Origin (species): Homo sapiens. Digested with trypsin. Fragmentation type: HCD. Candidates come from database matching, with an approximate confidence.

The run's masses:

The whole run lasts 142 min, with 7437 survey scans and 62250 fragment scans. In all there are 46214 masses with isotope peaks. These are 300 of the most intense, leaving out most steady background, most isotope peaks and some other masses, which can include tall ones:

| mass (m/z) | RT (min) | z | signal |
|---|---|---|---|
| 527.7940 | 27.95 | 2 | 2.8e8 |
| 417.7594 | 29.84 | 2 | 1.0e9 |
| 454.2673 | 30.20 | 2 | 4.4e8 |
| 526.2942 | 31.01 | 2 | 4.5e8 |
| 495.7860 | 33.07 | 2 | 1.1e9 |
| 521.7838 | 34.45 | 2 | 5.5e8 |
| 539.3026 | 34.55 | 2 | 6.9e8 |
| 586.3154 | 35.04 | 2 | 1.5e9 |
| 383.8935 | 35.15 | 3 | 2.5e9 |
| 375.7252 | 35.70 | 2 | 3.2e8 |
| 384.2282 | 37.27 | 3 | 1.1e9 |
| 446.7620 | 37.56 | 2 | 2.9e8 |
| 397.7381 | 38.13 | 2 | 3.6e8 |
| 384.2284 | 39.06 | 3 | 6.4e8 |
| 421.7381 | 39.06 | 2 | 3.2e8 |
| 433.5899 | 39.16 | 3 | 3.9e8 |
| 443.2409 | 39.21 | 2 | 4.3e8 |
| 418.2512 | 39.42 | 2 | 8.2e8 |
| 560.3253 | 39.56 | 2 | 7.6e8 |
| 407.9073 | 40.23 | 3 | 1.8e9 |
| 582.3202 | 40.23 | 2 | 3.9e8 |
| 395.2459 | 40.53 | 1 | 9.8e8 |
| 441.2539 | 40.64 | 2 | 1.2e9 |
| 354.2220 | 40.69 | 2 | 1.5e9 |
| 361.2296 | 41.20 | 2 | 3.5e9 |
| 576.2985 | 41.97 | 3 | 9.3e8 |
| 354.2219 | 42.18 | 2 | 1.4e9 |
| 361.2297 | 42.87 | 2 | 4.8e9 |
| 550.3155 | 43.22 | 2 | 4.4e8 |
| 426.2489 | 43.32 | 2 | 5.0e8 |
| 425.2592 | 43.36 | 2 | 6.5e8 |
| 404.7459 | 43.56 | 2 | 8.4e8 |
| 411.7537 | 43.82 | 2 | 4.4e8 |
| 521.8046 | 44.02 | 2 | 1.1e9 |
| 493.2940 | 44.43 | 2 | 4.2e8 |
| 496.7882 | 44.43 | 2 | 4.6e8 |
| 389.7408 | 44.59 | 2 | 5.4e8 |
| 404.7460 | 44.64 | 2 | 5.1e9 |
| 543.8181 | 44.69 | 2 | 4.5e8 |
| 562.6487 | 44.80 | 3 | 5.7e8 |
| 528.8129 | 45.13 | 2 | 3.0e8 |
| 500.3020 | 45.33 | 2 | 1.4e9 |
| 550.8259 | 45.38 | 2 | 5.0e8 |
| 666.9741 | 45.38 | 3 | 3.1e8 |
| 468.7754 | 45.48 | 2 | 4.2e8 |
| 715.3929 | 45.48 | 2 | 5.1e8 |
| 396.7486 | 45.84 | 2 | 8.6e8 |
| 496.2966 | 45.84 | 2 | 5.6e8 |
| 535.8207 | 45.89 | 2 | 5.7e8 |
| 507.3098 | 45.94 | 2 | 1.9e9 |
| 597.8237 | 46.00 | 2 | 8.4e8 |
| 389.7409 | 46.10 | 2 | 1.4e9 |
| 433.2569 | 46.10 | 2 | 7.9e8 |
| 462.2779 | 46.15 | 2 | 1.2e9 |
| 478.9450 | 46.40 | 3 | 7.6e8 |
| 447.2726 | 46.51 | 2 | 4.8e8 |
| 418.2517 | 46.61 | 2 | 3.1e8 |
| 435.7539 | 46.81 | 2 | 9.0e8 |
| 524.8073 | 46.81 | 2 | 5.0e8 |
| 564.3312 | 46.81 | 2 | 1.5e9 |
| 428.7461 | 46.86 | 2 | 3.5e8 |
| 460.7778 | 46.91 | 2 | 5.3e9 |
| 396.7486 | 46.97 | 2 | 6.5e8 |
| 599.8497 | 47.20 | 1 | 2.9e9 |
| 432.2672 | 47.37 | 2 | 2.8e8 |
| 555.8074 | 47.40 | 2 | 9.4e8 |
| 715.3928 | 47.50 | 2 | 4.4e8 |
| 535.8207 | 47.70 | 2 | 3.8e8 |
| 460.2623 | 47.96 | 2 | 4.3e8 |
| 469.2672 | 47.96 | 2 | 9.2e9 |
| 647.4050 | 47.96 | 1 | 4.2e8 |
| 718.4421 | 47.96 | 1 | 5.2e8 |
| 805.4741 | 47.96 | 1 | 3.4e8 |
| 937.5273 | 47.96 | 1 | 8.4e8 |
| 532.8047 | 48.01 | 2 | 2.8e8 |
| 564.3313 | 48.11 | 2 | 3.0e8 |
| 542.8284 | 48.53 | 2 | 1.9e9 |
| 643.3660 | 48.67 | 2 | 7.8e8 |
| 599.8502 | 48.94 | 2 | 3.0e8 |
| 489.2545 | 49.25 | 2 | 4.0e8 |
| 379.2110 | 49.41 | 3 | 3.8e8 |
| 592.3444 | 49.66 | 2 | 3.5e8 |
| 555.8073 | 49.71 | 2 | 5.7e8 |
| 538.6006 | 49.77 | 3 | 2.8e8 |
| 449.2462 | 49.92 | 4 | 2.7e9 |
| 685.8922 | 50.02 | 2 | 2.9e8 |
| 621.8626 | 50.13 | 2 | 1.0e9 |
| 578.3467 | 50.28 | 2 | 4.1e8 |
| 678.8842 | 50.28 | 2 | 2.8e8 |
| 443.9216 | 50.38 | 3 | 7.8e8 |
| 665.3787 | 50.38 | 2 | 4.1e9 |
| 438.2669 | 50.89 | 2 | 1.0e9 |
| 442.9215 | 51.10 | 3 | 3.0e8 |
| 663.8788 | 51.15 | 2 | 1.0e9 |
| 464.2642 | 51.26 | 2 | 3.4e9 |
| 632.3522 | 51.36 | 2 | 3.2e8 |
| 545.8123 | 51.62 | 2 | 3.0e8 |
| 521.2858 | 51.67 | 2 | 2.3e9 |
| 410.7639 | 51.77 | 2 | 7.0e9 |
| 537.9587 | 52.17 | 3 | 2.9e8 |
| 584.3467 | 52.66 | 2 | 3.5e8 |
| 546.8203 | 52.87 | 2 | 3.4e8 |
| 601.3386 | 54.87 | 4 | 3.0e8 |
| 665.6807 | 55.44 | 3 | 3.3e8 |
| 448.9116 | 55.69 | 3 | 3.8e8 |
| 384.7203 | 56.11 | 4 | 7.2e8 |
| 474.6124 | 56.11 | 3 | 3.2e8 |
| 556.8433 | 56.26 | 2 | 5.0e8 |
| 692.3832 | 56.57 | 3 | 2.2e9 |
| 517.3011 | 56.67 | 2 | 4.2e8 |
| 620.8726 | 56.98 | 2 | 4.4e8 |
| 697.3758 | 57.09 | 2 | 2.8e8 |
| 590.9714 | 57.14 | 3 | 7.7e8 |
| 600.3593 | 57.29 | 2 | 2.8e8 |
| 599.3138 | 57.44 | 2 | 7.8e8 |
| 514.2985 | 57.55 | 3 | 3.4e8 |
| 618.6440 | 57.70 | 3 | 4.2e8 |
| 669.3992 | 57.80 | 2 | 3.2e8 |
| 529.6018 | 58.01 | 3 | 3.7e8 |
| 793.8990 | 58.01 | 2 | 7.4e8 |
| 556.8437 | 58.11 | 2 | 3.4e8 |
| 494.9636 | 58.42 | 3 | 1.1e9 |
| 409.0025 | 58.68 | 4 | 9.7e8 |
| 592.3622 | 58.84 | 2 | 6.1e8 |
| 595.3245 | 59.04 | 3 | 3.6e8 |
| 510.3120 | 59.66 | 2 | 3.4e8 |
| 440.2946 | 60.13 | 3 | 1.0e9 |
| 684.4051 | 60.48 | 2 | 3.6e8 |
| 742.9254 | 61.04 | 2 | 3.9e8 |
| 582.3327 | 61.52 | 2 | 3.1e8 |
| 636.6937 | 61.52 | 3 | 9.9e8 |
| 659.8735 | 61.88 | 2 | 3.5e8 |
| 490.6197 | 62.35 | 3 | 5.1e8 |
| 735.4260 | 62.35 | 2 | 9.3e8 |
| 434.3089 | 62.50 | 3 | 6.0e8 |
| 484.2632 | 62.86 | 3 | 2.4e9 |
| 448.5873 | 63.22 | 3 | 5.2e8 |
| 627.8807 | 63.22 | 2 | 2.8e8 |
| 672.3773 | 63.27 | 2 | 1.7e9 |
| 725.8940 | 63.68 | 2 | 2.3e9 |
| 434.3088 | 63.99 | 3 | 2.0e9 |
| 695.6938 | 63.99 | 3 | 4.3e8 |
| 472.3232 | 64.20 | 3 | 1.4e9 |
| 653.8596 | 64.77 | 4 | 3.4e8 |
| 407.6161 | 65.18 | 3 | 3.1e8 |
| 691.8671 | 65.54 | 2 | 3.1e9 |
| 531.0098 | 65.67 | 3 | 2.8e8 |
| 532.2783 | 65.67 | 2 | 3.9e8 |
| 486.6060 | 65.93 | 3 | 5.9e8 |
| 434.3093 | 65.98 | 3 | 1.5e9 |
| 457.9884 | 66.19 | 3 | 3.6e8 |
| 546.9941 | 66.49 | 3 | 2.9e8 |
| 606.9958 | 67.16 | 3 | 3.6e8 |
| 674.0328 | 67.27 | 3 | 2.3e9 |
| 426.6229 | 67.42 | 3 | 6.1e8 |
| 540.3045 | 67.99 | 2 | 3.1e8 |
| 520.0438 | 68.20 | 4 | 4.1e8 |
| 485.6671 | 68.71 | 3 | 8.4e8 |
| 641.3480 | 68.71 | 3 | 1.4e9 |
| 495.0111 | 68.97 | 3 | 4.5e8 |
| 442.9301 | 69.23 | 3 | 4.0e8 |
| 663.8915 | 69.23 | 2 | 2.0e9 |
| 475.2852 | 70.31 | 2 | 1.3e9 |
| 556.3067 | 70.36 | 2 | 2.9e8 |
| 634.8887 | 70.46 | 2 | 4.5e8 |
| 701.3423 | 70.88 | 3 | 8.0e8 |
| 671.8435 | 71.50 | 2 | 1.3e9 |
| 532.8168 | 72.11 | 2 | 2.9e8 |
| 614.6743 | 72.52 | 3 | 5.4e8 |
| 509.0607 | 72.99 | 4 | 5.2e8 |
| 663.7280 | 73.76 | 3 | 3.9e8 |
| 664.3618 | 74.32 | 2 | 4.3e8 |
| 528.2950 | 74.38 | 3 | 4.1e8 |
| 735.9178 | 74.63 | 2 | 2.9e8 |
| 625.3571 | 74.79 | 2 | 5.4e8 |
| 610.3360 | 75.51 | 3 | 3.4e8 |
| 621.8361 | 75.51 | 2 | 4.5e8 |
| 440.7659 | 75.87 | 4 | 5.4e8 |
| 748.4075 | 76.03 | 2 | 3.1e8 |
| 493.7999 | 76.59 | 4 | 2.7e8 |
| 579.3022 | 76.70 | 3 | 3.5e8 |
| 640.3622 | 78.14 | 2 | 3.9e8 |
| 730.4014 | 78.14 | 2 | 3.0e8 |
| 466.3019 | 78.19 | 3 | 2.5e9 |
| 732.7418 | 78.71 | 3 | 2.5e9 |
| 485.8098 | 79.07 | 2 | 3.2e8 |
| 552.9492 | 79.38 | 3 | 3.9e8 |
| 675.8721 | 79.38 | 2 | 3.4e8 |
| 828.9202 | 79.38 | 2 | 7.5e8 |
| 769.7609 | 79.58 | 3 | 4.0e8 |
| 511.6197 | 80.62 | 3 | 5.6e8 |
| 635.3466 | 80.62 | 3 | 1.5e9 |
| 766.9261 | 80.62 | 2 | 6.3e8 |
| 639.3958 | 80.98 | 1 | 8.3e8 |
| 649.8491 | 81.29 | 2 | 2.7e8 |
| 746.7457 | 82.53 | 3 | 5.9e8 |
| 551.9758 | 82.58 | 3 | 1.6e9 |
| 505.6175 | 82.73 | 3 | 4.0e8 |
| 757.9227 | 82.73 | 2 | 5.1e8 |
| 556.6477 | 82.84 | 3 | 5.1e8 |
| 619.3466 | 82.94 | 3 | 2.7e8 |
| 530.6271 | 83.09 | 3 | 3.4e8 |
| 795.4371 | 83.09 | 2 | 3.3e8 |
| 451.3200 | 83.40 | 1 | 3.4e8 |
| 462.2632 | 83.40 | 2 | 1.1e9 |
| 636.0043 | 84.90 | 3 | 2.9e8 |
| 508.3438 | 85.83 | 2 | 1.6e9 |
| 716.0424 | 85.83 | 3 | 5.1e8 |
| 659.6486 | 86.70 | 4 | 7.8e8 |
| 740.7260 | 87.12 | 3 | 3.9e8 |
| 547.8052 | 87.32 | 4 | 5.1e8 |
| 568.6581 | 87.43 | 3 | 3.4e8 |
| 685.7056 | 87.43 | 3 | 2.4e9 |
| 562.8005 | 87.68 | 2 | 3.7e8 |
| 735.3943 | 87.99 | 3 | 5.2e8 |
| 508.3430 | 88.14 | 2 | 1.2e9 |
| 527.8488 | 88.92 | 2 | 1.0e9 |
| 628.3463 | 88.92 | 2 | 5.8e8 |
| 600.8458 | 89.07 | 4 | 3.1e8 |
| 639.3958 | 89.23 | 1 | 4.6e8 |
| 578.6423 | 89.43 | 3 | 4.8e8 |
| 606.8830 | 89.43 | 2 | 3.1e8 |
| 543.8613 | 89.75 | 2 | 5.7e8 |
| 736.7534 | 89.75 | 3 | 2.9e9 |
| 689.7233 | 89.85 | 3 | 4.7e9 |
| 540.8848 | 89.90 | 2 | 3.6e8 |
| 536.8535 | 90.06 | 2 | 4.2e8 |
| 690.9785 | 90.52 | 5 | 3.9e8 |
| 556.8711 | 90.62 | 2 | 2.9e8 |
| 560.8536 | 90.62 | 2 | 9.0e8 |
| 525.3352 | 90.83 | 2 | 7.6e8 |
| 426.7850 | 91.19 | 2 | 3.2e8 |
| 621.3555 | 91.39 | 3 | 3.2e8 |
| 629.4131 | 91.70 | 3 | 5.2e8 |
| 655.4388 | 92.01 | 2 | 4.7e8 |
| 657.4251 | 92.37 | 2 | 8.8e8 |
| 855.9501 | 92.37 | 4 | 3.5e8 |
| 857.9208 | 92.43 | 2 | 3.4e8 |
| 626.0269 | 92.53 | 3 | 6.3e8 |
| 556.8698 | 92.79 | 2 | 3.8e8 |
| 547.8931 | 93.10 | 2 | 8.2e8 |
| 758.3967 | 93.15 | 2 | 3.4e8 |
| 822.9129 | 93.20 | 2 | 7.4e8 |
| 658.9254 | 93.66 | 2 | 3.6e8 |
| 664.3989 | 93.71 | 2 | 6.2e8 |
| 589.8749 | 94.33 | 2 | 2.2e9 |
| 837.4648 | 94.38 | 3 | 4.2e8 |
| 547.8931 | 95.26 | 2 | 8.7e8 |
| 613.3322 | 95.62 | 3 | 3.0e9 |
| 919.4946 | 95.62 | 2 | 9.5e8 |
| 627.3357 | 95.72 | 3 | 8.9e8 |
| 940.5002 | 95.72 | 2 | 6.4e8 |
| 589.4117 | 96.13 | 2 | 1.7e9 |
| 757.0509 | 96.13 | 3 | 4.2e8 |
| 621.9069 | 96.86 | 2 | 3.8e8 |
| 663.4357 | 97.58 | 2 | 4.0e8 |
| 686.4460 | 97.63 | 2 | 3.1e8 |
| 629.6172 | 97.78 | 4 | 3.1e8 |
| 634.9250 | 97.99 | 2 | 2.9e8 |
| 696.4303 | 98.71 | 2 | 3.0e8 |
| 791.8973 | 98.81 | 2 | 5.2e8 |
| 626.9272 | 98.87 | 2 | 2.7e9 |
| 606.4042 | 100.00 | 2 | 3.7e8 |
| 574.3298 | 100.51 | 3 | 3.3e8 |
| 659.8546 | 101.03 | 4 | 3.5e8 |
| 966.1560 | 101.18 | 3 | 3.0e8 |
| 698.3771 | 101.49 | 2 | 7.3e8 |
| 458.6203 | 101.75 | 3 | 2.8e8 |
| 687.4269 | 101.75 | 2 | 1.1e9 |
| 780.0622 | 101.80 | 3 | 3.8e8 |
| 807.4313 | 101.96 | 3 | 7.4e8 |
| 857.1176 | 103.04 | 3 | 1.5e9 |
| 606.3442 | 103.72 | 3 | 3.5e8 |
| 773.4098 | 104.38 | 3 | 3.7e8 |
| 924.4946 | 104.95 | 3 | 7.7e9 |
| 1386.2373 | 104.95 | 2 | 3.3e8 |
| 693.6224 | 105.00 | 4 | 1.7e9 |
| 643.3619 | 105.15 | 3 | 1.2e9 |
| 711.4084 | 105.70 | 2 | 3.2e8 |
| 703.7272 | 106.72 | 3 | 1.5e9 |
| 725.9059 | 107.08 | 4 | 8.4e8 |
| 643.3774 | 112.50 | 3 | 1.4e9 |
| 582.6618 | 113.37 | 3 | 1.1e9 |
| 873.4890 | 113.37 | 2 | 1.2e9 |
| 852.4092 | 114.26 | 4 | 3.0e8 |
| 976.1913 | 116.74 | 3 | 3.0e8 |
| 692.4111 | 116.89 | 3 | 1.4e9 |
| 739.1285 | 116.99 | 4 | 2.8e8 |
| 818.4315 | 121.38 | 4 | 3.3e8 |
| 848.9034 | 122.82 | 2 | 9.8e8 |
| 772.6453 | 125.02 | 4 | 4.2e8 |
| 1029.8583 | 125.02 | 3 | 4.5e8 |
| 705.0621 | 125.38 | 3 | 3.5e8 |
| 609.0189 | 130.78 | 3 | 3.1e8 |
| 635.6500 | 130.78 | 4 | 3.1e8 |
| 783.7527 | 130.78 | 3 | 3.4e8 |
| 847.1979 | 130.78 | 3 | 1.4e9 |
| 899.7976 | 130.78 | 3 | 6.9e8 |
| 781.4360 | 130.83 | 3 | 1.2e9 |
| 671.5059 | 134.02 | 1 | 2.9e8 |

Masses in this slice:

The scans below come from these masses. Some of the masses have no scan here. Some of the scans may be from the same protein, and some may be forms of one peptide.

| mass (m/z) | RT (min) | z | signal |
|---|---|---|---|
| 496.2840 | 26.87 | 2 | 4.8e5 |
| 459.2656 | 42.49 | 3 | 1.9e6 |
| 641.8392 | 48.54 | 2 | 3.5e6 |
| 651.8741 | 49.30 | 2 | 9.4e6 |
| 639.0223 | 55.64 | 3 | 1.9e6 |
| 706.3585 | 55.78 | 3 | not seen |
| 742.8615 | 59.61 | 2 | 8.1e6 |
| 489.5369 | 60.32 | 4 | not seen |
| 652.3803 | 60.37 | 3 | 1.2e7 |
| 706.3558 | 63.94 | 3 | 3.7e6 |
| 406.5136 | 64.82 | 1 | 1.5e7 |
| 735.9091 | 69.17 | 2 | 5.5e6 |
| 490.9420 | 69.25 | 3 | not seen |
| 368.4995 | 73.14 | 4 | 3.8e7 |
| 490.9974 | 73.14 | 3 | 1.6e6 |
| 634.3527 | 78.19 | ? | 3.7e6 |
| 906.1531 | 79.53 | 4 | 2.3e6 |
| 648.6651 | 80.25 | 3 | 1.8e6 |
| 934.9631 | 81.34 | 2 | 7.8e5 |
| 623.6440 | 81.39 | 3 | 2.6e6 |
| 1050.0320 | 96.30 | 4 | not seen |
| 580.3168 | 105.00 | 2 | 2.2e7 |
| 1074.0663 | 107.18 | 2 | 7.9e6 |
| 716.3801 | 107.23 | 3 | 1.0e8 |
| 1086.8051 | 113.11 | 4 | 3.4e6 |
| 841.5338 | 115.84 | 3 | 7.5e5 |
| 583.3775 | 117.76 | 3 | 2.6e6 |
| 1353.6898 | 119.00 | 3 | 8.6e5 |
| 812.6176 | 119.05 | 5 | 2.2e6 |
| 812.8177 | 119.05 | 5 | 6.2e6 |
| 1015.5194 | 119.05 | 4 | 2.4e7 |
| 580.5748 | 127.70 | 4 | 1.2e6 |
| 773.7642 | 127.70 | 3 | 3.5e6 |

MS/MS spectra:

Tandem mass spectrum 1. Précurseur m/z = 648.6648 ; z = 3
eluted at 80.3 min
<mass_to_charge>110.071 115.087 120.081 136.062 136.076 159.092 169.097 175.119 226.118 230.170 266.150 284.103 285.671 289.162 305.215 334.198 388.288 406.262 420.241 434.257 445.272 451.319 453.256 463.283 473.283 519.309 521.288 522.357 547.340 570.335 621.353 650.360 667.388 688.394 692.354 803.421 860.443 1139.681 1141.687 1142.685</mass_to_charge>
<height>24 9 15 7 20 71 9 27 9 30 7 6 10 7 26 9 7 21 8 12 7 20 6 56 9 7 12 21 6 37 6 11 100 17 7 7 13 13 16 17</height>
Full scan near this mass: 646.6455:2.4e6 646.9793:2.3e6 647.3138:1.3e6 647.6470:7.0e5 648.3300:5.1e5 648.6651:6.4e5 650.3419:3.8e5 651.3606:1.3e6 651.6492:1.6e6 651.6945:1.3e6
Best match: [+304.2071]-TGPQN[+0.9840]GWNDPPALNR as its M+2 isotope
Assignment confidence: 90%
Other candidates: nothing close
What each peak is:
159.09,imm. W
169.10,internal PA
175.12,y1
226.12,internal PQ
266.15,internal PPA
285.67,y5++
289.16,y2
305.22,whole tag
334.20,y6++
406.26,b1
445.27,b2-H2O
463.28,b2
473.28,y4
570.34,y5
650.36,y6-NH3
667.39,y6
688.39,b4
803.42,b5
860.44,b6

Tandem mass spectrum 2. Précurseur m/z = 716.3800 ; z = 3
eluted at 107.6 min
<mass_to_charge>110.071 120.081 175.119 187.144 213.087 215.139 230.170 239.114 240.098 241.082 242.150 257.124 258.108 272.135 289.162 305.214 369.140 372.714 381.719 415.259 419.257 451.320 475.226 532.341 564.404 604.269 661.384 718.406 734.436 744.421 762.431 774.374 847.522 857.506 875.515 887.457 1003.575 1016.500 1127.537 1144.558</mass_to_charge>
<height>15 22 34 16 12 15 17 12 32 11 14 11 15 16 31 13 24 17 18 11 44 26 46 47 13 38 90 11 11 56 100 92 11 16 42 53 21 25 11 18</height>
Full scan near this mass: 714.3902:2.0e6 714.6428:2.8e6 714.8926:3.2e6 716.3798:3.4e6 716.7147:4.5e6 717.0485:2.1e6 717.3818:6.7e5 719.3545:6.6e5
Best match: [+304.2071]-NLETLQQELGIEGENR
Assignment confidence: 99%
Other candidates: nothing close
What each peak is:
175.12,y1
187.14,internal TL-CO
215.14,internal TL
240.10,internal QE-H2O
242.15,internal LQ
257.12,internal QQ
258.11,internal QE
272.14,y2-NH3
289.16,y2
305.21,whole tag
419.26,b1
475.23,y4
532.34,b2
604.27,y5
661.38,b3
734.44,a4
744.42,b4-H2O
762.43,b4
774.37,y7
847.52,a5
857.51,b5-H2O
875.52,b5
887.46,y8
1003.58,b6
1016.50,y9
1127.54,y10-NH3
1144.56,y10

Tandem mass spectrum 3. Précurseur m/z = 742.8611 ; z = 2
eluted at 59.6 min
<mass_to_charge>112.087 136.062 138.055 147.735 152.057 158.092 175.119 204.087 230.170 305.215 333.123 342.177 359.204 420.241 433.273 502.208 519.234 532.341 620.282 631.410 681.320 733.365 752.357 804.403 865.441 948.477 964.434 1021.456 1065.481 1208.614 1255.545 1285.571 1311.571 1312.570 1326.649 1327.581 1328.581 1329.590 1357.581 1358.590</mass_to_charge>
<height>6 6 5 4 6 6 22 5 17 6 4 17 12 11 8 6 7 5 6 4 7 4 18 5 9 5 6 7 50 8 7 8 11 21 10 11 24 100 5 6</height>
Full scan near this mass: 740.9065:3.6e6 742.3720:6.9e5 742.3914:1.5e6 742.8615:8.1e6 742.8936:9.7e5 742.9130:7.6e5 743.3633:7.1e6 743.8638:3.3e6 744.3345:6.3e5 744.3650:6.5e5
Best match: [+304.2071]-DTC[+57.0215]ALTC[+57.0215]PSR
Assignment confidence: 99%
Other candidates: nothing close
What each peak is:
112.09,imm. R-NH3
158.09,y1-NH3
175.12,y1
305.22,whole tag
333.12,internal TC[+57.0215]A
342.18,y3-NH3
359.20,y3
420.24,b1
502.21,y4-NH3
519.23,y4
620.28,y5
681.32,b3
733.37,y6
752.36,b4
804.40,y7
865.44,b5
948.48,b6-H2O
964.43,y8
1065.48,y9

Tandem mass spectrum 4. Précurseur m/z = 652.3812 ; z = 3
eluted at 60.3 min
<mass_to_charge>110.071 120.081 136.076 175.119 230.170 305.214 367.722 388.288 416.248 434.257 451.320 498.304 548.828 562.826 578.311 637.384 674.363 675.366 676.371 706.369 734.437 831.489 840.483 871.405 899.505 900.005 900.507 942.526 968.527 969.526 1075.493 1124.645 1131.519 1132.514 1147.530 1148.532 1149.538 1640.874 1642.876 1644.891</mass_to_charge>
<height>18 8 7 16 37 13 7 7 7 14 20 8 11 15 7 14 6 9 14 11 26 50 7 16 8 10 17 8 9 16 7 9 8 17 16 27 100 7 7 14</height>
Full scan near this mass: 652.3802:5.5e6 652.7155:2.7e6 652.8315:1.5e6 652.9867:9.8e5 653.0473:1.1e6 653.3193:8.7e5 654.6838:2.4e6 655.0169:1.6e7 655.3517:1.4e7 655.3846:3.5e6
Best match: [+304.2071]-EK[+304.2071]EEPPGEK[+304.2071]
Assignment confidence: 99%
Other candidates: nothing close
What each peak is:
305.21,whole tag
367.72,y4++
416.25,y5++
434.26,b1
451.32,y1
498.30,b3++
562.83,b4++
637.38,y3
734.44,y4
831.49,y5
942.53,y6-H2O
1124.65,b4

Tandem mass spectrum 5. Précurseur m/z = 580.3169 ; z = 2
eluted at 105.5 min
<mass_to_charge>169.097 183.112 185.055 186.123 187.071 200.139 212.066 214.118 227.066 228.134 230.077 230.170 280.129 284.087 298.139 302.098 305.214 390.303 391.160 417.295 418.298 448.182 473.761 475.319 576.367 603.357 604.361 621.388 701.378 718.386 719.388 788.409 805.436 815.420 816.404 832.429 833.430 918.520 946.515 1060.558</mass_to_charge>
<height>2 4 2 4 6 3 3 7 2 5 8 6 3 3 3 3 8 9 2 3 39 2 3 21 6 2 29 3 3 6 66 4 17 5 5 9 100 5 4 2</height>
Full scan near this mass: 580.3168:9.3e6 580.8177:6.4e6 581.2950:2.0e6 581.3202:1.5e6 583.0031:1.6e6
Best match: no confident match

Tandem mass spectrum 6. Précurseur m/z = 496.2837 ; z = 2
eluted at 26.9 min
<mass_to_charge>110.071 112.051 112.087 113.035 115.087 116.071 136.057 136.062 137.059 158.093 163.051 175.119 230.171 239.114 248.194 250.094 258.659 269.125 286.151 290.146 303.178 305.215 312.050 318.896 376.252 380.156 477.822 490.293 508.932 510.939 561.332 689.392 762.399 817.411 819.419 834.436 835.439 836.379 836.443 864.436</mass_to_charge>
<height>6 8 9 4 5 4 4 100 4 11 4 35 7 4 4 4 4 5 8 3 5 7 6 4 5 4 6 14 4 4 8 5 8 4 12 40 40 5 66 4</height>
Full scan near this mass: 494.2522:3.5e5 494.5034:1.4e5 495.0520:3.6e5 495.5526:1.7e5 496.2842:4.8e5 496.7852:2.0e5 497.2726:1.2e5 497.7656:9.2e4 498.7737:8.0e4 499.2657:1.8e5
Best match: not identified

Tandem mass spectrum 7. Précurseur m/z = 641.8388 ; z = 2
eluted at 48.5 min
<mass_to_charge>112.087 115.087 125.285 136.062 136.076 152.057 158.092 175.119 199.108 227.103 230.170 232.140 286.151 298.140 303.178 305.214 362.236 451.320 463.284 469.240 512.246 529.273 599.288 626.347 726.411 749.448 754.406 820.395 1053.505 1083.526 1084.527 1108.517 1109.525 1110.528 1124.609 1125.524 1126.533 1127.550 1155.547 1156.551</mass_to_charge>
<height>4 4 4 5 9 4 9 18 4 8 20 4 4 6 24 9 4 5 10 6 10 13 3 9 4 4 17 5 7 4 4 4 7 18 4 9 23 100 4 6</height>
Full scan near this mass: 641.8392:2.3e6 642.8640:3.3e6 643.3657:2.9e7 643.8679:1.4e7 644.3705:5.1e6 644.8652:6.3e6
Best match: [+304.2071]-GTYQPEAGR
Assignment confidence: 99%
Other candidates: nothing close
What each peak is:
112.09,imm. R-NH3
136.08,imm. Y
158.09,y1-NH3
175.12,y1
232.14,y2
286.15,y3-NH3
298.14,internal PEA
303.18,y3
305.21,whole tag
362.24,b1
463.28,b2
512.25,y5-NH3
529.27,y5
626.35,b3
726.41,a4
754.41,b4
820.40,y7

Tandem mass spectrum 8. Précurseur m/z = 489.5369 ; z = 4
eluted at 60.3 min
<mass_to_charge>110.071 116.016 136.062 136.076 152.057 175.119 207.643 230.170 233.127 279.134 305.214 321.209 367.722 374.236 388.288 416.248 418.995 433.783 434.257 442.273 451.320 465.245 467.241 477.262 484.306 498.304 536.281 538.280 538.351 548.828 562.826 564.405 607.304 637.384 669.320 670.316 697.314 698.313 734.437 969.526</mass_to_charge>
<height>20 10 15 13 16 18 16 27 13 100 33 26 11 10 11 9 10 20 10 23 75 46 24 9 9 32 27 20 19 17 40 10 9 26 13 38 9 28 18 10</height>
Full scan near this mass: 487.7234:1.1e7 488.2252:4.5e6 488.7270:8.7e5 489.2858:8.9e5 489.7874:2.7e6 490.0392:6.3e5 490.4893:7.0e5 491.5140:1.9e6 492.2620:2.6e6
Same neutral mass as scan 4, in a different charge state and at about the same time. Recurring here: scan 4's b1, b3++, b4++, y1, y3, y4, y4++ and y5++.
Best match: [+304.2071]-EK[+304.2071]EEPPGEK[+304.2071]
Assignment confidence: 99%
Other candidates: nothing close
What each peak is:
305.21,whole tag
367.72,y4++
416.25,y5++
433.78,b2++
434.26,b1
451.32,y1
498.30,b3++
536.28,y7-H2O++
562.83,b4++
637.38,y3
734.44,y4

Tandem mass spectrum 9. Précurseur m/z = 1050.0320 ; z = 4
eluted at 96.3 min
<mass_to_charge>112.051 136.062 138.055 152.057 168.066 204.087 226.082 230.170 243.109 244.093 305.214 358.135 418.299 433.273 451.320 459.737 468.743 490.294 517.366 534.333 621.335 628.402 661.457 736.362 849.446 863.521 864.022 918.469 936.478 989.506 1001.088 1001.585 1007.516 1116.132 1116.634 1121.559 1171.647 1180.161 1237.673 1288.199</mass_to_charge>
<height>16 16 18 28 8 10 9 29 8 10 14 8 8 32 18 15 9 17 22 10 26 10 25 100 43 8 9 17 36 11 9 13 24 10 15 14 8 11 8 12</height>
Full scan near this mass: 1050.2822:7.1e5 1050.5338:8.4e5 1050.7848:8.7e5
Best match: [+304.2071]-QGMDLSANQDEETDQETFQLEIDRDTK[+304.2071]K[+304.2071]
Assignment confidence: 99%
Other candidates: nothing close
What each peak is:
243.11,internal NQ
244.09,internal QD
305.21,whole tag
358.14,internal NQD
433.27,b1
451.32,y1
490.29,b2
621.34,b3
628.40,y5++
736.36,b4
849.45,b5
863.52,y9++
864.02,y9++ isotope
918.47,b6-H2O
936.48,b6
989.51,b7-H2O
1001.09,y11++
1001.59,y11++ isotope
1007.52,b7
1116.13,y13++
1116.63,y13++ isotope
1121.56,b8
1171.65,y14-NH3++
1180.16,y14++
1237.67,y15++
1288.20,y16++

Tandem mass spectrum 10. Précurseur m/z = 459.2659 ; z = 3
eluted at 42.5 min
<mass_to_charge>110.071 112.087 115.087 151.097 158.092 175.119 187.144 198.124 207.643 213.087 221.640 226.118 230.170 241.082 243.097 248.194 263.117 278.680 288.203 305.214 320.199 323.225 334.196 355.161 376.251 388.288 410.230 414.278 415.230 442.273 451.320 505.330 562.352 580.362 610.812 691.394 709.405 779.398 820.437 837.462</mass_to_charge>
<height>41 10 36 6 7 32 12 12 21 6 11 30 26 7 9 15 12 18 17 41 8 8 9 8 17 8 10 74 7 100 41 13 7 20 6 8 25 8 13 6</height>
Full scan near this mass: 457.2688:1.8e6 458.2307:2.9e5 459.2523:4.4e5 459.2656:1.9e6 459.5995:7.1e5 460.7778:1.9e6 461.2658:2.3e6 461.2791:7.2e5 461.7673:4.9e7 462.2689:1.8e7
Best match: TQVLQPEEK[+304.2071]
Assignment confidence: 90%
Other candidates: nothing close
What each peak is:
213.09,b2-NH3
305.21,whole tag
355.16,internal QPE
442.27,b4
451.32,y1
562.35,y2-H2O
580.36,y2
691.39,y3-H2O
709.41,y3
779.40,b7-NH3

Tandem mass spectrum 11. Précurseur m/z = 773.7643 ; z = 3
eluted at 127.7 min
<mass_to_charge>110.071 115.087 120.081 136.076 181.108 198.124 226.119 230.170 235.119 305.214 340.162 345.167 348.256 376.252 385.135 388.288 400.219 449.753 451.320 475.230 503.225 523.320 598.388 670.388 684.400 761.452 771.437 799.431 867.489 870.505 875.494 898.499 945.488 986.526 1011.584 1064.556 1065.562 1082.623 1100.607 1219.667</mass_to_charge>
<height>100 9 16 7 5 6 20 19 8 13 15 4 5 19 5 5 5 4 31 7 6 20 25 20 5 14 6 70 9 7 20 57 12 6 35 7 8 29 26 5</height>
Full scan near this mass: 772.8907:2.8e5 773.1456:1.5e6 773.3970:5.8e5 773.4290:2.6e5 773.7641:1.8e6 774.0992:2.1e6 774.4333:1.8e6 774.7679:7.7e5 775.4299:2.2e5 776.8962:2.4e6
Best match: [+304.2071]-AFFEVLAHPQNYFK[+304.2071]
Assignment confidence: 99%
Other candidates: nothing close
What each peak is:
110.07,imm. H
120.08,imm. F
136.08,imm. Y
198.12,internal PQ-CO
226.12,internal PQ
235.12,internal HP
305.21,whole tag
340.16,internal PQN
348.26,a1
376.25,b1
451.32,y1
503.23,internal PQNY
523.32,b2
598.39,y2
670.39,b3
761.45,y3
771.44,a4
799.43,b4
870.51,a5
875.49,y4
898.50,b5
986.53,y5-NH3
1011.58,b6
1082.62,b7
1100.61,y6

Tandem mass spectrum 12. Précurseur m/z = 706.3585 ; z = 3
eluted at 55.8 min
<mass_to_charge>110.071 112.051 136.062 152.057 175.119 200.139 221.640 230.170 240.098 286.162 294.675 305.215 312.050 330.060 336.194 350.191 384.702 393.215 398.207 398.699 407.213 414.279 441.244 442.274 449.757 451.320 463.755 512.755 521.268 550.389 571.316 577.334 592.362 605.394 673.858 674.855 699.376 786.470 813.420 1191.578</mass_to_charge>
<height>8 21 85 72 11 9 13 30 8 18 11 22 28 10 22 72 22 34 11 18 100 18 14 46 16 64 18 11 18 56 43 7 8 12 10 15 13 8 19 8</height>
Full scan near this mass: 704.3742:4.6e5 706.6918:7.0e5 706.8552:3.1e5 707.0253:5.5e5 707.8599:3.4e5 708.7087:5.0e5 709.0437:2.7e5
Best match: no reliable match

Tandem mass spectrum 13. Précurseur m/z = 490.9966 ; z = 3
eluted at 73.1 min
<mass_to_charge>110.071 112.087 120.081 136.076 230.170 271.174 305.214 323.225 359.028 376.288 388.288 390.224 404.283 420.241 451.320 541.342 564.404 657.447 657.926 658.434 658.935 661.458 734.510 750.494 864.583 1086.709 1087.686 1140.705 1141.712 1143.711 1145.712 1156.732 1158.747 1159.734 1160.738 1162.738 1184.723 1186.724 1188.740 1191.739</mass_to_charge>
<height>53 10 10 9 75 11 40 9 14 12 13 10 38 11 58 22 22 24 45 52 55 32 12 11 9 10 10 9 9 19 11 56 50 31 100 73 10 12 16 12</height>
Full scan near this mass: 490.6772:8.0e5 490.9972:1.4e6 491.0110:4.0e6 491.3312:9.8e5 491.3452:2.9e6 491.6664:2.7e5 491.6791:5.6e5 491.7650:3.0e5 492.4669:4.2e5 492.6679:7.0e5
Best match: [+304.2071]-VHLRPLK[+304.2071]
Assignment confidence: 99%
Other candidates: nothing close
What each peak is:
110.07,imm. H
112.09,imm. R-NH3
271.17,b2++
305.21,whole tag
376.29,a1
404.28,b1
451.32,y1
541.34,b2
564.40,y2
661.46,y3

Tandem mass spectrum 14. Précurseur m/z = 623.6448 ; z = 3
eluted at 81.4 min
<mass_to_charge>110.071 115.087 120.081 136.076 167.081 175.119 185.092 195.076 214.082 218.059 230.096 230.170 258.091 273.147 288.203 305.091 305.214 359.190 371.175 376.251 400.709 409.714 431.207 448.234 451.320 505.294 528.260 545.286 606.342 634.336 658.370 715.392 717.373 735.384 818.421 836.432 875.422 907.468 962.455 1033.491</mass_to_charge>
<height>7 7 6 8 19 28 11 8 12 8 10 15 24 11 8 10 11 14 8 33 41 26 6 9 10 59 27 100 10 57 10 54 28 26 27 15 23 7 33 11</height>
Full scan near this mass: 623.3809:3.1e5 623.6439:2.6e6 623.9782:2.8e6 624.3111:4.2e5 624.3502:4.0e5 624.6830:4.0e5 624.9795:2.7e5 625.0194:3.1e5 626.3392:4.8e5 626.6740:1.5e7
Best match: [+304.2071]-AEETTASC[+57.0215]GLPC[+57.0215]LR
Assignment confidence: 99%
Other candidates: nothing close
What each peak is:
175.12,y1
218.06,internal C[+57.0215]G
230.10,internal PC[+57.0215]-CO
258.09,internal PC[+57.0215]
273.15,y4++
288.20,y2
305.09,internal SC[+57.0215]G
305.21,whole tag
371.18,internal LPC[+57.0215]
376.25,b1
431.21,y3-NH3
448.23,y3
505.29,b2
528.26,y4-NH3
545.29,y4
606.34,a3
634.34,b3
658.37,y5
715.39,y6
717.37,b4-H2O
735.38,b4
818.42,b5-H2O
836.43,b5
875.42,y7
907.47,b6
962.46,y8
1033.49,y9

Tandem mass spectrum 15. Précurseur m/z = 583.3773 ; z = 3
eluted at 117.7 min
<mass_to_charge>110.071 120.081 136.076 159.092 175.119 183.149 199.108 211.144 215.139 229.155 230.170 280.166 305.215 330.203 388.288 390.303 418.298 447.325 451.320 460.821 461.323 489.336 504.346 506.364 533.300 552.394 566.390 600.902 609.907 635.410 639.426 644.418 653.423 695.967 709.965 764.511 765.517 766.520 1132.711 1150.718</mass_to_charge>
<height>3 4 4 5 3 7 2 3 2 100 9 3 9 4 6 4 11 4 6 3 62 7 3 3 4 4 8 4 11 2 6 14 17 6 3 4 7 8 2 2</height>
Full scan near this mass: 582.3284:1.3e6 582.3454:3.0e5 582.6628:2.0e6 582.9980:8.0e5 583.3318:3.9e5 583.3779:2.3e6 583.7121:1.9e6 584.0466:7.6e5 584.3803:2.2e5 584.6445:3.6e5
Best match: [+304.2071]-LAK[+304.2071]PLSSLTPL
Assignment confidence: 50%
Other candidates: [+304.2071]-IAK[+304.2071]PLSSLTPL - 50%
Leucine and isoleucine cannot be told apart here.
What each peak is, assuming the first:
199.11,internal TP
211.14,y2-H2O
215.14,internal LT
229.16,y2
305.22,whole tag
330.20,y3
390.30,a1
418.30,b1
461.32,b3++
489.34,b2
504.35,internal AK[+304.2071]
566.39,b5++
600.90,b6-H2O++
609.91,b6++
644.42,b7-H2O++
653.42,b7++
709.97,b8++

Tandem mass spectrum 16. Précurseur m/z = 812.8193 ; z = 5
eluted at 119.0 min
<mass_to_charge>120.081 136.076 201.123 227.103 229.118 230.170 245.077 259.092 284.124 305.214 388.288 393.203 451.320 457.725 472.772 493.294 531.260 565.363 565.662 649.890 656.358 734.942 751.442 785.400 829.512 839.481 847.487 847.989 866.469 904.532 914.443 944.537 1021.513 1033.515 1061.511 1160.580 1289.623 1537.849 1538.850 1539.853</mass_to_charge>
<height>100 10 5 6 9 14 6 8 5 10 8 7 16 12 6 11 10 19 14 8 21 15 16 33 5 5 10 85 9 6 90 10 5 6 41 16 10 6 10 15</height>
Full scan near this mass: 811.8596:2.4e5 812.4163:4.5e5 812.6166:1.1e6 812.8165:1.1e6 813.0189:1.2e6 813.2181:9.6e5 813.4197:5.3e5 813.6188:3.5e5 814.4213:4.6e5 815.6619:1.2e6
Best match: [+304.2071]-STYEEFVEGTGSLDEDTSLPEGLK[+304.2071]DWNK[+304.2071] as its M+1 isotope
Assignment confidence: 99%
Other candidates: nothing close
What each peak is:
120.08,imm. F
136.08,imm. Y
201.12,internal SL
227.10,internal PE
229.12,internal VE
245.08,internal DE
259.09,internal EE
284.12,internal PEG
305.21,whole tag
451.32,y1
493.29,b2
565.36,y2
565.66,y9+++
649.89,y5++
656.36,b3
734.94,y7++
751.44,y3
785.40,b4
829.51,internal PEGLK[+304.2071]
839.48,y9-NH3++
847.99,y9++
866.47,y4
904.53,y10++
914.44,b5
944.54,internal PEGLK[+304.2071]D
1033.52,a6
1061.51,b6
1160.58,b7
1289.62,b8

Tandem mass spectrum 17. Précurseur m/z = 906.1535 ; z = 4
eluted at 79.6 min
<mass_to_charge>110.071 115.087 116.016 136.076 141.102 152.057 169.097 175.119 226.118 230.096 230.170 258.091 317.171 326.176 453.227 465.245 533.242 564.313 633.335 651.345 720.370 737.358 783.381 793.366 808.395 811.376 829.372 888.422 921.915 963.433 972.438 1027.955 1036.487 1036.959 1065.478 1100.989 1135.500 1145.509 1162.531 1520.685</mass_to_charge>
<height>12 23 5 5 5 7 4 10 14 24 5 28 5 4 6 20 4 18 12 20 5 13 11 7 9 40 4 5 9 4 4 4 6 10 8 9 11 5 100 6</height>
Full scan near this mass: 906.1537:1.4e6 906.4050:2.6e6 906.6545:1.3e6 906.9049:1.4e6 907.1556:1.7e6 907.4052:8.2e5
Best match: [+304.2071]-C[+57.0215]VSC[+57.0215]PQGTYYHGQTEQC[+57.0215]VPC[+57.0215]PAGTFQER
Assignment confidence: 99%
Other candidates: nothing close
What each peak is:
110.07,imm. H
136.08,imm. Y
141.10,internal PA-CO
169.10,internal PA
175.12,y1
226.12,internal PQ
230.10,internal C[+57.0215]P-CO
258.09,internal C[+57.0215]P
453.23,y8++
465.25,b1
533.24,y9++
564.31,b2
633.34,b3-H2O
651.35,b3
737.36,y6
783.38,a4
793.37,b4-H2O
808.40,y7
811.38,b4
829.37,b11++
888.42,y8-NH3
921.92,b13++
963.43,b14-H2O++
972.44,b14++
1027.96,b15-H2O++
1036.49,b6
1036.96,b15++
1065.48,y9
1100.99,b16++
1145.51,y10-NH3
1162.53,y10
1520.69,b10

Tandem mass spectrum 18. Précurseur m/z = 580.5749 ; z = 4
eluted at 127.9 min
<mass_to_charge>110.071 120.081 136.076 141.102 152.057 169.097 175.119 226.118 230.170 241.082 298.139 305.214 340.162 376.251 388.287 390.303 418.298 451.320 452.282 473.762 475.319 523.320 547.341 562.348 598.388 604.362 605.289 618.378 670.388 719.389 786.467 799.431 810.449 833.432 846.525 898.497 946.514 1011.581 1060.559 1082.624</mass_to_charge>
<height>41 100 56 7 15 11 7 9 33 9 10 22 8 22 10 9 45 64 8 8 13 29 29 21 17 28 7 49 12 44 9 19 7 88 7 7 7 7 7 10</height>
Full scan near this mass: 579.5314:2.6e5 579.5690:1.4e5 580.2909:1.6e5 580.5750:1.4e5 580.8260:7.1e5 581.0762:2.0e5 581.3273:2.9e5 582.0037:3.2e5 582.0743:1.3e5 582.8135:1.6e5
Same neutral mass as scan 11, in a different charge state and at about the same time. The peaks in common include that scan's b2, b3, b4, b5, b6, b7, y1 and y2.
Best match: [+304.2071]-AFFEVLAHPQNYFK[+304.2071]
Assignment confidence: 99%
Other candidates: nothing close
What each peak is:
110.07,imm. H
120.08,imm. F
136.08,imm. Y
226.12,internal PQ
305.21,whole tag
340.16,internal PQN
376.25,b1
451.32,y1
523.32,b2
598.39,y2
670.39,b3
799.43,b4
898.50,b5
1011.58,b6
1082.62,b7

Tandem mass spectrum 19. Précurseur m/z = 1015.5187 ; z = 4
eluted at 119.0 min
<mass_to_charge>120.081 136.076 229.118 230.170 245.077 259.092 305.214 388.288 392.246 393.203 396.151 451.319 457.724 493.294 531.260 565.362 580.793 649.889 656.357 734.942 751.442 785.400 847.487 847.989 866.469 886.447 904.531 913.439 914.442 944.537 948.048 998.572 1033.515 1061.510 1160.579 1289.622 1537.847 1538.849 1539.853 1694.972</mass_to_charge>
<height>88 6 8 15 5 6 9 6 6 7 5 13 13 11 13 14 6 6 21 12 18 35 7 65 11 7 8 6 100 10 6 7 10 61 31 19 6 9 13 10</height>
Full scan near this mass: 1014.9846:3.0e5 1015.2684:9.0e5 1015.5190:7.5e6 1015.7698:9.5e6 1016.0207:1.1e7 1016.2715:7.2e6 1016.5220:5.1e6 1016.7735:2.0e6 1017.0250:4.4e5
Best match: [+304.2071]-STYEEFVEGTGSLDEDTSLPEGLK[+304.2071]DWNK[+304.2071]
Assignment confidence: 99%
Other candidates: nothing close
What each peak is:
120.08,imm. F
136.08,imm. Y
229.12,internal VE
245.08,internal DE
259.09,internal EE
305.21,whole tag
392.25,b1
451.32,y1
493.29,b2
565.36,y2
649.89,y5++
656.36,b3
734.94,y7++
751.44,y3
785.40,b4
847.99,y9++
866.47,y4
886.45,a5
904.53,y10++
914.44,b5
944.54,internal PEGLK[+304.2071]D
948.05,y11++
998.57,y12++
1033.52,a6
1061.51,b6
1160.58,b7
1289.62,b8
1694.97,y9

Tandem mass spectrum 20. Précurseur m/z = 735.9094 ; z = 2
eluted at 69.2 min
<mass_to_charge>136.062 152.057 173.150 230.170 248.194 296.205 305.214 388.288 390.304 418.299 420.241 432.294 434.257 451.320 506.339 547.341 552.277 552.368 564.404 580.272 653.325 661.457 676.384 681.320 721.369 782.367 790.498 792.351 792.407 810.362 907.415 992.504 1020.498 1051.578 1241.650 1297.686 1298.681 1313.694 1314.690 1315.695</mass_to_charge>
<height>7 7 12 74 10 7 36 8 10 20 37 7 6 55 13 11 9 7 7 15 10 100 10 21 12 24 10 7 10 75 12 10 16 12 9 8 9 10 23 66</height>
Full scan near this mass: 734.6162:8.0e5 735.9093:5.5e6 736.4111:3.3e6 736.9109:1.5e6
Best match: [+304.2071]-DC[+57.0215]TEPLK[+304.2071]
Assignment confidence: 99%
Other candidates: nothing close
What each peak is:
305.21,whole tag
420.24,b1
451.32,y1
552.28,a2
564.40,y2
580.27,b2
653.33,a3
661.46,y3
681.32,b3
782.37,a4
790.50,y4
792.35,b4-H2O
810.36,b4
907.42,b5
992.50,a6
1020.50,b6
1051.58,y6

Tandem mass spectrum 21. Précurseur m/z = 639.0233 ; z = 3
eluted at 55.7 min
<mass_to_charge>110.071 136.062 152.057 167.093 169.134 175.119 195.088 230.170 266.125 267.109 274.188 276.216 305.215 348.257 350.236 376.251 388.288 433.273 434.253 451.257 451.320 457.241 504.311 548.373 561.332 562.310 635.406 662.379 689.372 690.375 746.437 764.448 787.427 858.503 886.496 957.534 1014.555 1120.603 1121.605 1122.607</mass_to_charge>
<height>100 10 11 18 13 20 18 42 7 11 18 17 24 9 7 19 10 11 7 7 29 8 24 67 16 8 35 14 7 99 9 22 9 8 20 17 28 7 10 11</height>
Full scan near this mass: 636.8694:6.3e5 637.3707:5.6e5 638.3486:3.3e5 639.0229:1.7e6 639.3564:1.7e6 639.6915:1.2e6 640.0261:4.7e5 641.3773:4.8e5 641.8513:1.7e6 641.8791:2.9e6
Best match: [+304.2071]-AQGEPVAGHESPK[+304.2071]
Assignment confidence: 99%
Other candidates: nothing close
What each peak is:
110.07,imm. H
167.09,internal GH-CO
195.09,internal GH
266.13,internal AGH
267.11,internal HE
305.22,whole tag
348.26,a1
376.25,b1
451.26,y5++
451.32,y1
504.31,b2
548.37,y2
561.33,b3
635.41,y3
662.38,a4
690.38,b4
746.44,y4-H2O
764.45,y4
787.43,b5
858.50,a6
886.50,b6
957.53,b7
1014.56,b8

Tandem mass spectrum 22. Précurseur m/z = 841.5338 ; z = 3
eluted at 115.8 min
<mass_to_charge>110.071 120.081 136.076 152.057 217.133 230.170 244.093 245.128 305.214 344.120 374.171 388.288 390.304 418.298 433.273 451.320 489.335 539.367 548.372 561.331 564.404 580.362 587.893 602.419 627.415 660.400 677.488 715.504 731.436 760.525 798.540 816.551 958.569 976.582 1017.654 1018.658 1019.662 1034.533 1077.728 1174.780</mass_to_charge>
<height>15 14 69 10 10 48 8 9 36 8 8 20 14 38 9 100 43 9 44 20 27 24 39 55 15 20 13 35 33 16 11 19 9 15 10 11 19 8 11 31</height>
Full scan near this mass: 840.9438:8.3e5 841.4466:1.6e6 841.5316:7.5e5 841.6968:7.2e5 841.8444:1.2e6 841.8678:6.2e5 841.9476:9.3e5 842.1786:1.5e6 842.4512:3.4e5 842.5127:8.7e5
Best match: [+304.2071]-IALALNK[+304.2071]VDGANVALK[+304.2071]
Assignment confidence: 60%
Other candidates: nothing close
What each peak is:
244.09,internal DGA
305.21,whole tag
390.30,a1
418.30,b1
451.32,y1
489.34,b2
564.40,y2
602.42,b3

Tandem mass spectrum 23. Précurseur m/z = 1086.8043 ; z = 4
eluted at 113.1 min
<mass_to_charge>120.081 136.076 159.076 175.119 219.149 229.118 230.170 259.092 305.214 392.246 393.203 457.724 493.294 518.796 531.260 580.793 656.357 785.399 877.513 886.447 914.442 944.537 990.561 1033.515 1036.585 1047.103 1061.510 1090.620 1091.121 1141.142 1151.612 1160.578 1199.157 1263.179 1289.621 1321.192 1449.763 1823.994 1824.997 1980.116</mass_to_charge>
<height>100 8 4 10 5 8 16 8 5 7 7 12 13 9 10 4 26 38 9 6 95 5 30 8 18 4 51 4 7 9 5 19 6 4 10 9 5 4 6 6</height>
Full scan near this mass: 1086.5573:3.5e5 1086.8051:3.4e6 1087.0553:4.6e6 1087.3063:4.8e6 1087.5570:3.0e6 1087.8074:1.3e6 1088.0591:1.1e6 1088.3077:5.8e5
Compared with scan 19, this peptide measures about 285.14 Da heavier. Shared peaks include that scan's b1, b2, b3, b4, b5, b6, b7 and b8. Shifted by that mass, divided by the ion's charge: scan 19's y3 to 1036.59 (y5 here), y4 to 1151.61 (y6 here), y7++ to 877.51 (y9++ here), y9 to 1980.12 (y11 here), y9++ to 990.56 (y11++ here).
Best match: [+304.2071]-STYEEFVEGTGSLDEDTSLPEGLK[+304.2071]DWNK[+304.2071]ER
Assignment confidence: 99%
Other candidates: nothing close
What each peak is:
120.08,imm. F
136.08,imm. Y
159.08,internal GT
175.12,y1
229.12,internal VE
259.09,internal EE
305.21,whole tag
392.25,b1
493.29,b2
518.80,y5++
656.36,b3
785.40,b4
877.51,y9++
886.45,a5
914.44,b5
944.54,internal PEGLK[+304.2071]D
990.56,y11++
1033.52,a6
1036.59,y5
1047.10,y12++
1061.51,b6
1090.62,y13++
1091.12,y13++ isotope
1141.14,y14++
1151.61,y6
1160.58,b7
1263.18,y16++
1289.62,b8
1980.12,y11

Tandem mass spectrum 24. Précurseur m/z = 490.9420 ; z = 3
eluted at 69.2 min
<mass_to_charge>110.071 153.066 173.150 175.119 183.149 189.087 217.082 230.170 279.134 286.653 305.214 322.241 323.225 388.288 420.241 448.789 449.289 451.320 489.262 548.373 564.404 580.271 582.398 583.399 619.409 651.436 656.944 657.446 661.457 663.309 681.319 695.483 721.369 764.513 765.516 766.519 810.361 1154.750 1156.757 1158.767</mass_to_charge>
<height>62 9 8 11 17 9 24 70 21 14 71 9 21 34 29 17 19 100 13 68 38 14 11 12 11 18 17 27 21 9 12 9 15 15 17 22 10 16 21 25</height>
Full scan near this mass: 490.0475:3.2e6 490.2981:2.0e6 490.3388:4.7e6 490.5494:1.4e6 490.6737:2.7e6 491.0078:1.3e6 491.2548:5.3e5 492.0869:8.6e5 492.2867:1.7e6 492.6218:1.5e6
Same neutral mass as scan 20, in a different charge state and at about the same time. Shared peaks include that scan's b1, b2, b3, b4, y1, y2 and y3.
Best match: [+304.2071]-DC[+57.0215]TEPLK[+304.2071]
Assignment confidence: 99%
Other candidates: nothing close
What each peak is:
305.21,whole tag
420.24,b1
451.32,y1
564.40,y2
580.27,b2
661.46,y3
663.31,b3-H2O
681.32,b3
810.36,b4

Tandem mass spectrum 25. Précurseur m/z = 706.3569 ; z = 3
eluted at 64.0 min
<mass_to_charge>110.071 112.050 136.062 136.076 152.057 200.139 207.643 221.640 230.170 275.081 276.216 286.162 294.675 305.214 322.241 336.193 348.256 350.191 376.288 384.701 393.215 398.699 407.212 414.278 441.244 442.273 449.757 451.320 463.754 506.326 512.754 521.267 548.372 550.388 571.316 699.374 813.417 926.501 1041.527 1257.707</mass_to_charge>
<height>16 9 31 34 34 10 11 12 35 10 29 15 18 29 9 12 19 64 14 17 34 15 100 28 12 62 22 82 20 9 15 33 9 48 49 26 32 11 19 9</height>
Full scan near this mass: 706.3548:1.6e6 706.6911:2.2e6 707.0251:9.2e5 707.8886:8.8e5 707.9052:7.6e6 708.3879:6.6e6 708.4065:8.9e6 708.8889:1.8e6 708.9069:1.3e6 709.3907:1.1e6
Best match: not identified

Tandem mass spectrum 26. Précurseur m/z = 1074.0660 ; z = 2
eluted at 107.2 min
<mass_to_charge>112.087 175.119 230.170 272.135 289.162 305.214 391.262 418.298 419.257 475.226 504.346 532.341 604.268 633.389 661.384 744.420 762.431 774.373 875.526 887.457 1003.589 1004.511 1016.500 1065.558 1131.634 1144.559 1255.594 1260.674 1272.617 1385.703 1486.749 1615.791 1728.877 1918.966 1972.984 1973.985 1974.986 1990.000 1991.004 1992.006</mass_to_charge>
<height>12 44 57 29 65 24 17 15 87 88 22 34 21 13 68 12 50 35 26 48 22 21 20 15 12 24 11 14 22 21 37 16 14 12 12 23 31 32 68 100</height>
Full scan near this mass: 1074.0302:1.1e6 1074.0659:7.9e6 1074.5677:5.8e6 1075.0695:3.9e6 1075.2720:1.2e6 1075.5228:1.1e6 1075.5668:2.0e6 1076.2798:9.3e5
The same neutral mass as scan 2, at another charge and at about the same time. Shared peaks include that scan's y1, y2, y4, y5, y7, y8, y9 and y10.
Best match: [+304.2071]-NLETLQQELGIEGENR
Assignment confidence: 99%
Other candidates: nothing close
What each peak is:
112.09,imm. R-NH3
175.12,y1
272.14,y2-NH3
289.16,y2
305.21,whole tag
391.26,a1
419.26,b1
475.23,y4
504.35,a2
532.34,b2
604.27,y5
633.39,a3
661.38,b3
744.42,b4-H2O
762.43,b4
774.37,y7
887.46,y8
1016.50,y9
1065.56,precursor-NH3++
1131.63,b7
1144.56,y10
1255.59,y11-NH3
1260.67,b8
1272.62,y11
1385.70,y12
1486.75,y13
1615.79,y14
1728.88,y15

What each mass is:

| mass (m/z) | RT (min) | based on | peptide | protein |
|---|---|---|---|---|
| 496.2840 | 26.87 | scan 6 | no label | - |
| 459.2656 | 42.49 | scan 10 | TQVLQPEEK[+304.2071] | AFG3L2 |
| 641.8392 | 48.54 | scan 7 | [+304.2071]-GTYQPEAGR | SCUBE3 |
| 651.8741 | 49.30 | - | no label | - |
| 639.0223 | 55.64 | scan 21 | [+304.2071]-AQGEPVAGHESPK[+304.2071] | SEC31A |
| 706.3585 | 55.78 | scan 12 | no label | - |
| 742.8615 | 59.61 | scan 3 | [+304.2071]-DTC[+57.0215]ALTC[+57.0215]PSR | SCUBE3 |
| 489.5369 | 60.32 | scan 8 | [+304.2071]-EK[+304.2071]EEPPGEK[+304.2071] | AFG3L2 |
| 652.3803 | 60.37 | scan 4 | [+304.2071]-EK[+304.2071]EEPPGEK[+304.2071] | AFG3L2 |
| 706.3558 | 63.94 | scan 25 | no label | - |
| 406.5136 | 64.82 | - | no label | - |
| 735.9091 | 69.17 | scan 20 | [+304.2071]-DC[+57.0215]TEPLK[+304.2071] | SCUBE3 |
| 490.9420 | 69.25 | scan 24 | [+304.2071]-DC[+57.0215]TEPLK[+304.2071] | SCUBE3 |
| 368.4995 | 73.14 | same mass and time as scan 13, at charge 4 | [+304.2071]-VHLRPLK[+304.2071] | AFG3L2 |
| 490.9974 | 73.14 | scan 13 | [+304.2071]-VHLRPLK[+304.2071] | AFG3L2 |
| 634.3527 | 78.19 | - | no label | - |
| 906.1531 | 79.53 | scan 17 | [+304.2071]-C[+57.0215]VSC[+57.0215]PQGTYYHGQTEQC[+57.0215]VPC[+57.0215]PAGTFQER | SCUBE3 |
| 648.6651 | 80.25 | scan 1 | [+304.2071]-TGPQN[+0.9840]GWNDPPALNR as its M+2 isotope | SEC31A |
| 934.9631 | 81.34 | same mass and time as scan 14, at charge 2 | [+304.2071]-AEETTASC[+57.0215]GLPC[+57.0215]LR | SCUBE3 |
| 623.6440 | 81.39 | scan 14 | [+304.2071]-AEETTASC[+57.0215]GLPC[+57.0215]LR | SCUBE3 |
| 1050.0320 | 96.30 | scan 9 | [+304.2071]-QGMDLSANQDEETDQETFQLEIDRDTK[+304.2071]K[+304.2071] | FSCN1 |
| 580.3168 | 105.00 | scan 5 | no label | - |
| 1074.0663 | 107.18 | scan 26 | [+304.2071]-NLETLQQELGIEGENR | AFG3L2 |
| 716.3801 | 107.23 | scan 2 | [+304.2071]-NLETLQQELGIEGENR | AFG3L2 |
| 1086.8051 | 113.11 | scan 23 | [+304.2071]-STYEEFVEGTGSLDEDTSLPEGLK[+304.2071]DWNK[+304.2071]ER | AFG3L2 |
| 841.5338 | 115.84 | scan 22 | [+304.2071]-IALALNK[+304.2071]VDGANVALK[+304.2071] (uncertain) | SEC31A, if the peptide is right |
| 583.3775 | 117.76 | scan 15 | [+304.2071]-LAK[+304.2071]PLSSLTPL (I or L uncertain) | PAK2 (or a close relative) |
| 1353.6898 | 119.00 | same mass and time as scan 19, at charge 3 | [+304.2071]-STYEEFVEGTGSLDEDTSLPEGLK[+304.2071]DWNK[+304.2071] | AFG3L2 |
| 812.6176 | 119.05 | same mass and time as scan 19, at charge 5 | [+304.2071]-STYEEFVEGTGSLDEDTSLPEGLK[+304.2071]DWNK[+304.2071] | AFG3L2 |
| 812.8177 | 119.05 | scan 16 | [+304.2071]-STYEEFVEGTGSLDEDTSLPEGLK[+304.2071]DWNK[+304.2071] as its M+1 isotope | AFG3L2 |
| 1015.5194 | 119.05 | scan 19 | [+304.2071]-STYEEFVEGTGSLDEDTSLPEGLK[+304.2071]DWNK[+304.2071] | AFG3L2 |
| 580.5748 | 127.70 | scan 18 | [+304.2071]-AFFEVLAHPQNYFK[+304.2071] | SCUBE3 |
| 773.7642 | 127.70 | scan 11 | [+304.2071]-AFFEVLAHPQNYFK[+304.2071] | SCUBE3 |

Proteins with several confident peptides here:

- Scans 1 and 21: 2 peptides of Protein transport protein Sec31A (SEC31A, O94979). These scans cover residues 789-801 and 989-1003 of its 1220 residues. Scan 22 may belong here too.
- Scans 2, 4, 8, 10, 13, 16, 19, 23 and 26: 6 peptides of Mitochondrial inner membrane m-AAA protease component AFG3L2 (AFG3L2, Q9Y4W6). These scans cover residues 225-240, 489-495, 560-568, 754-783 and 786-794 of its 797 residues.
- Scans 3, 7, 11, 14, 17, 18, 20 and 24: 6 peptides of Signal peptide, CUB and EGF-like domain-containing protein 3 (SCUBE3, Q8IX30). These scans cover residues 396-402, 423-432, 560-573, 636-663, 712-720 and 951-964 of its 993 residues.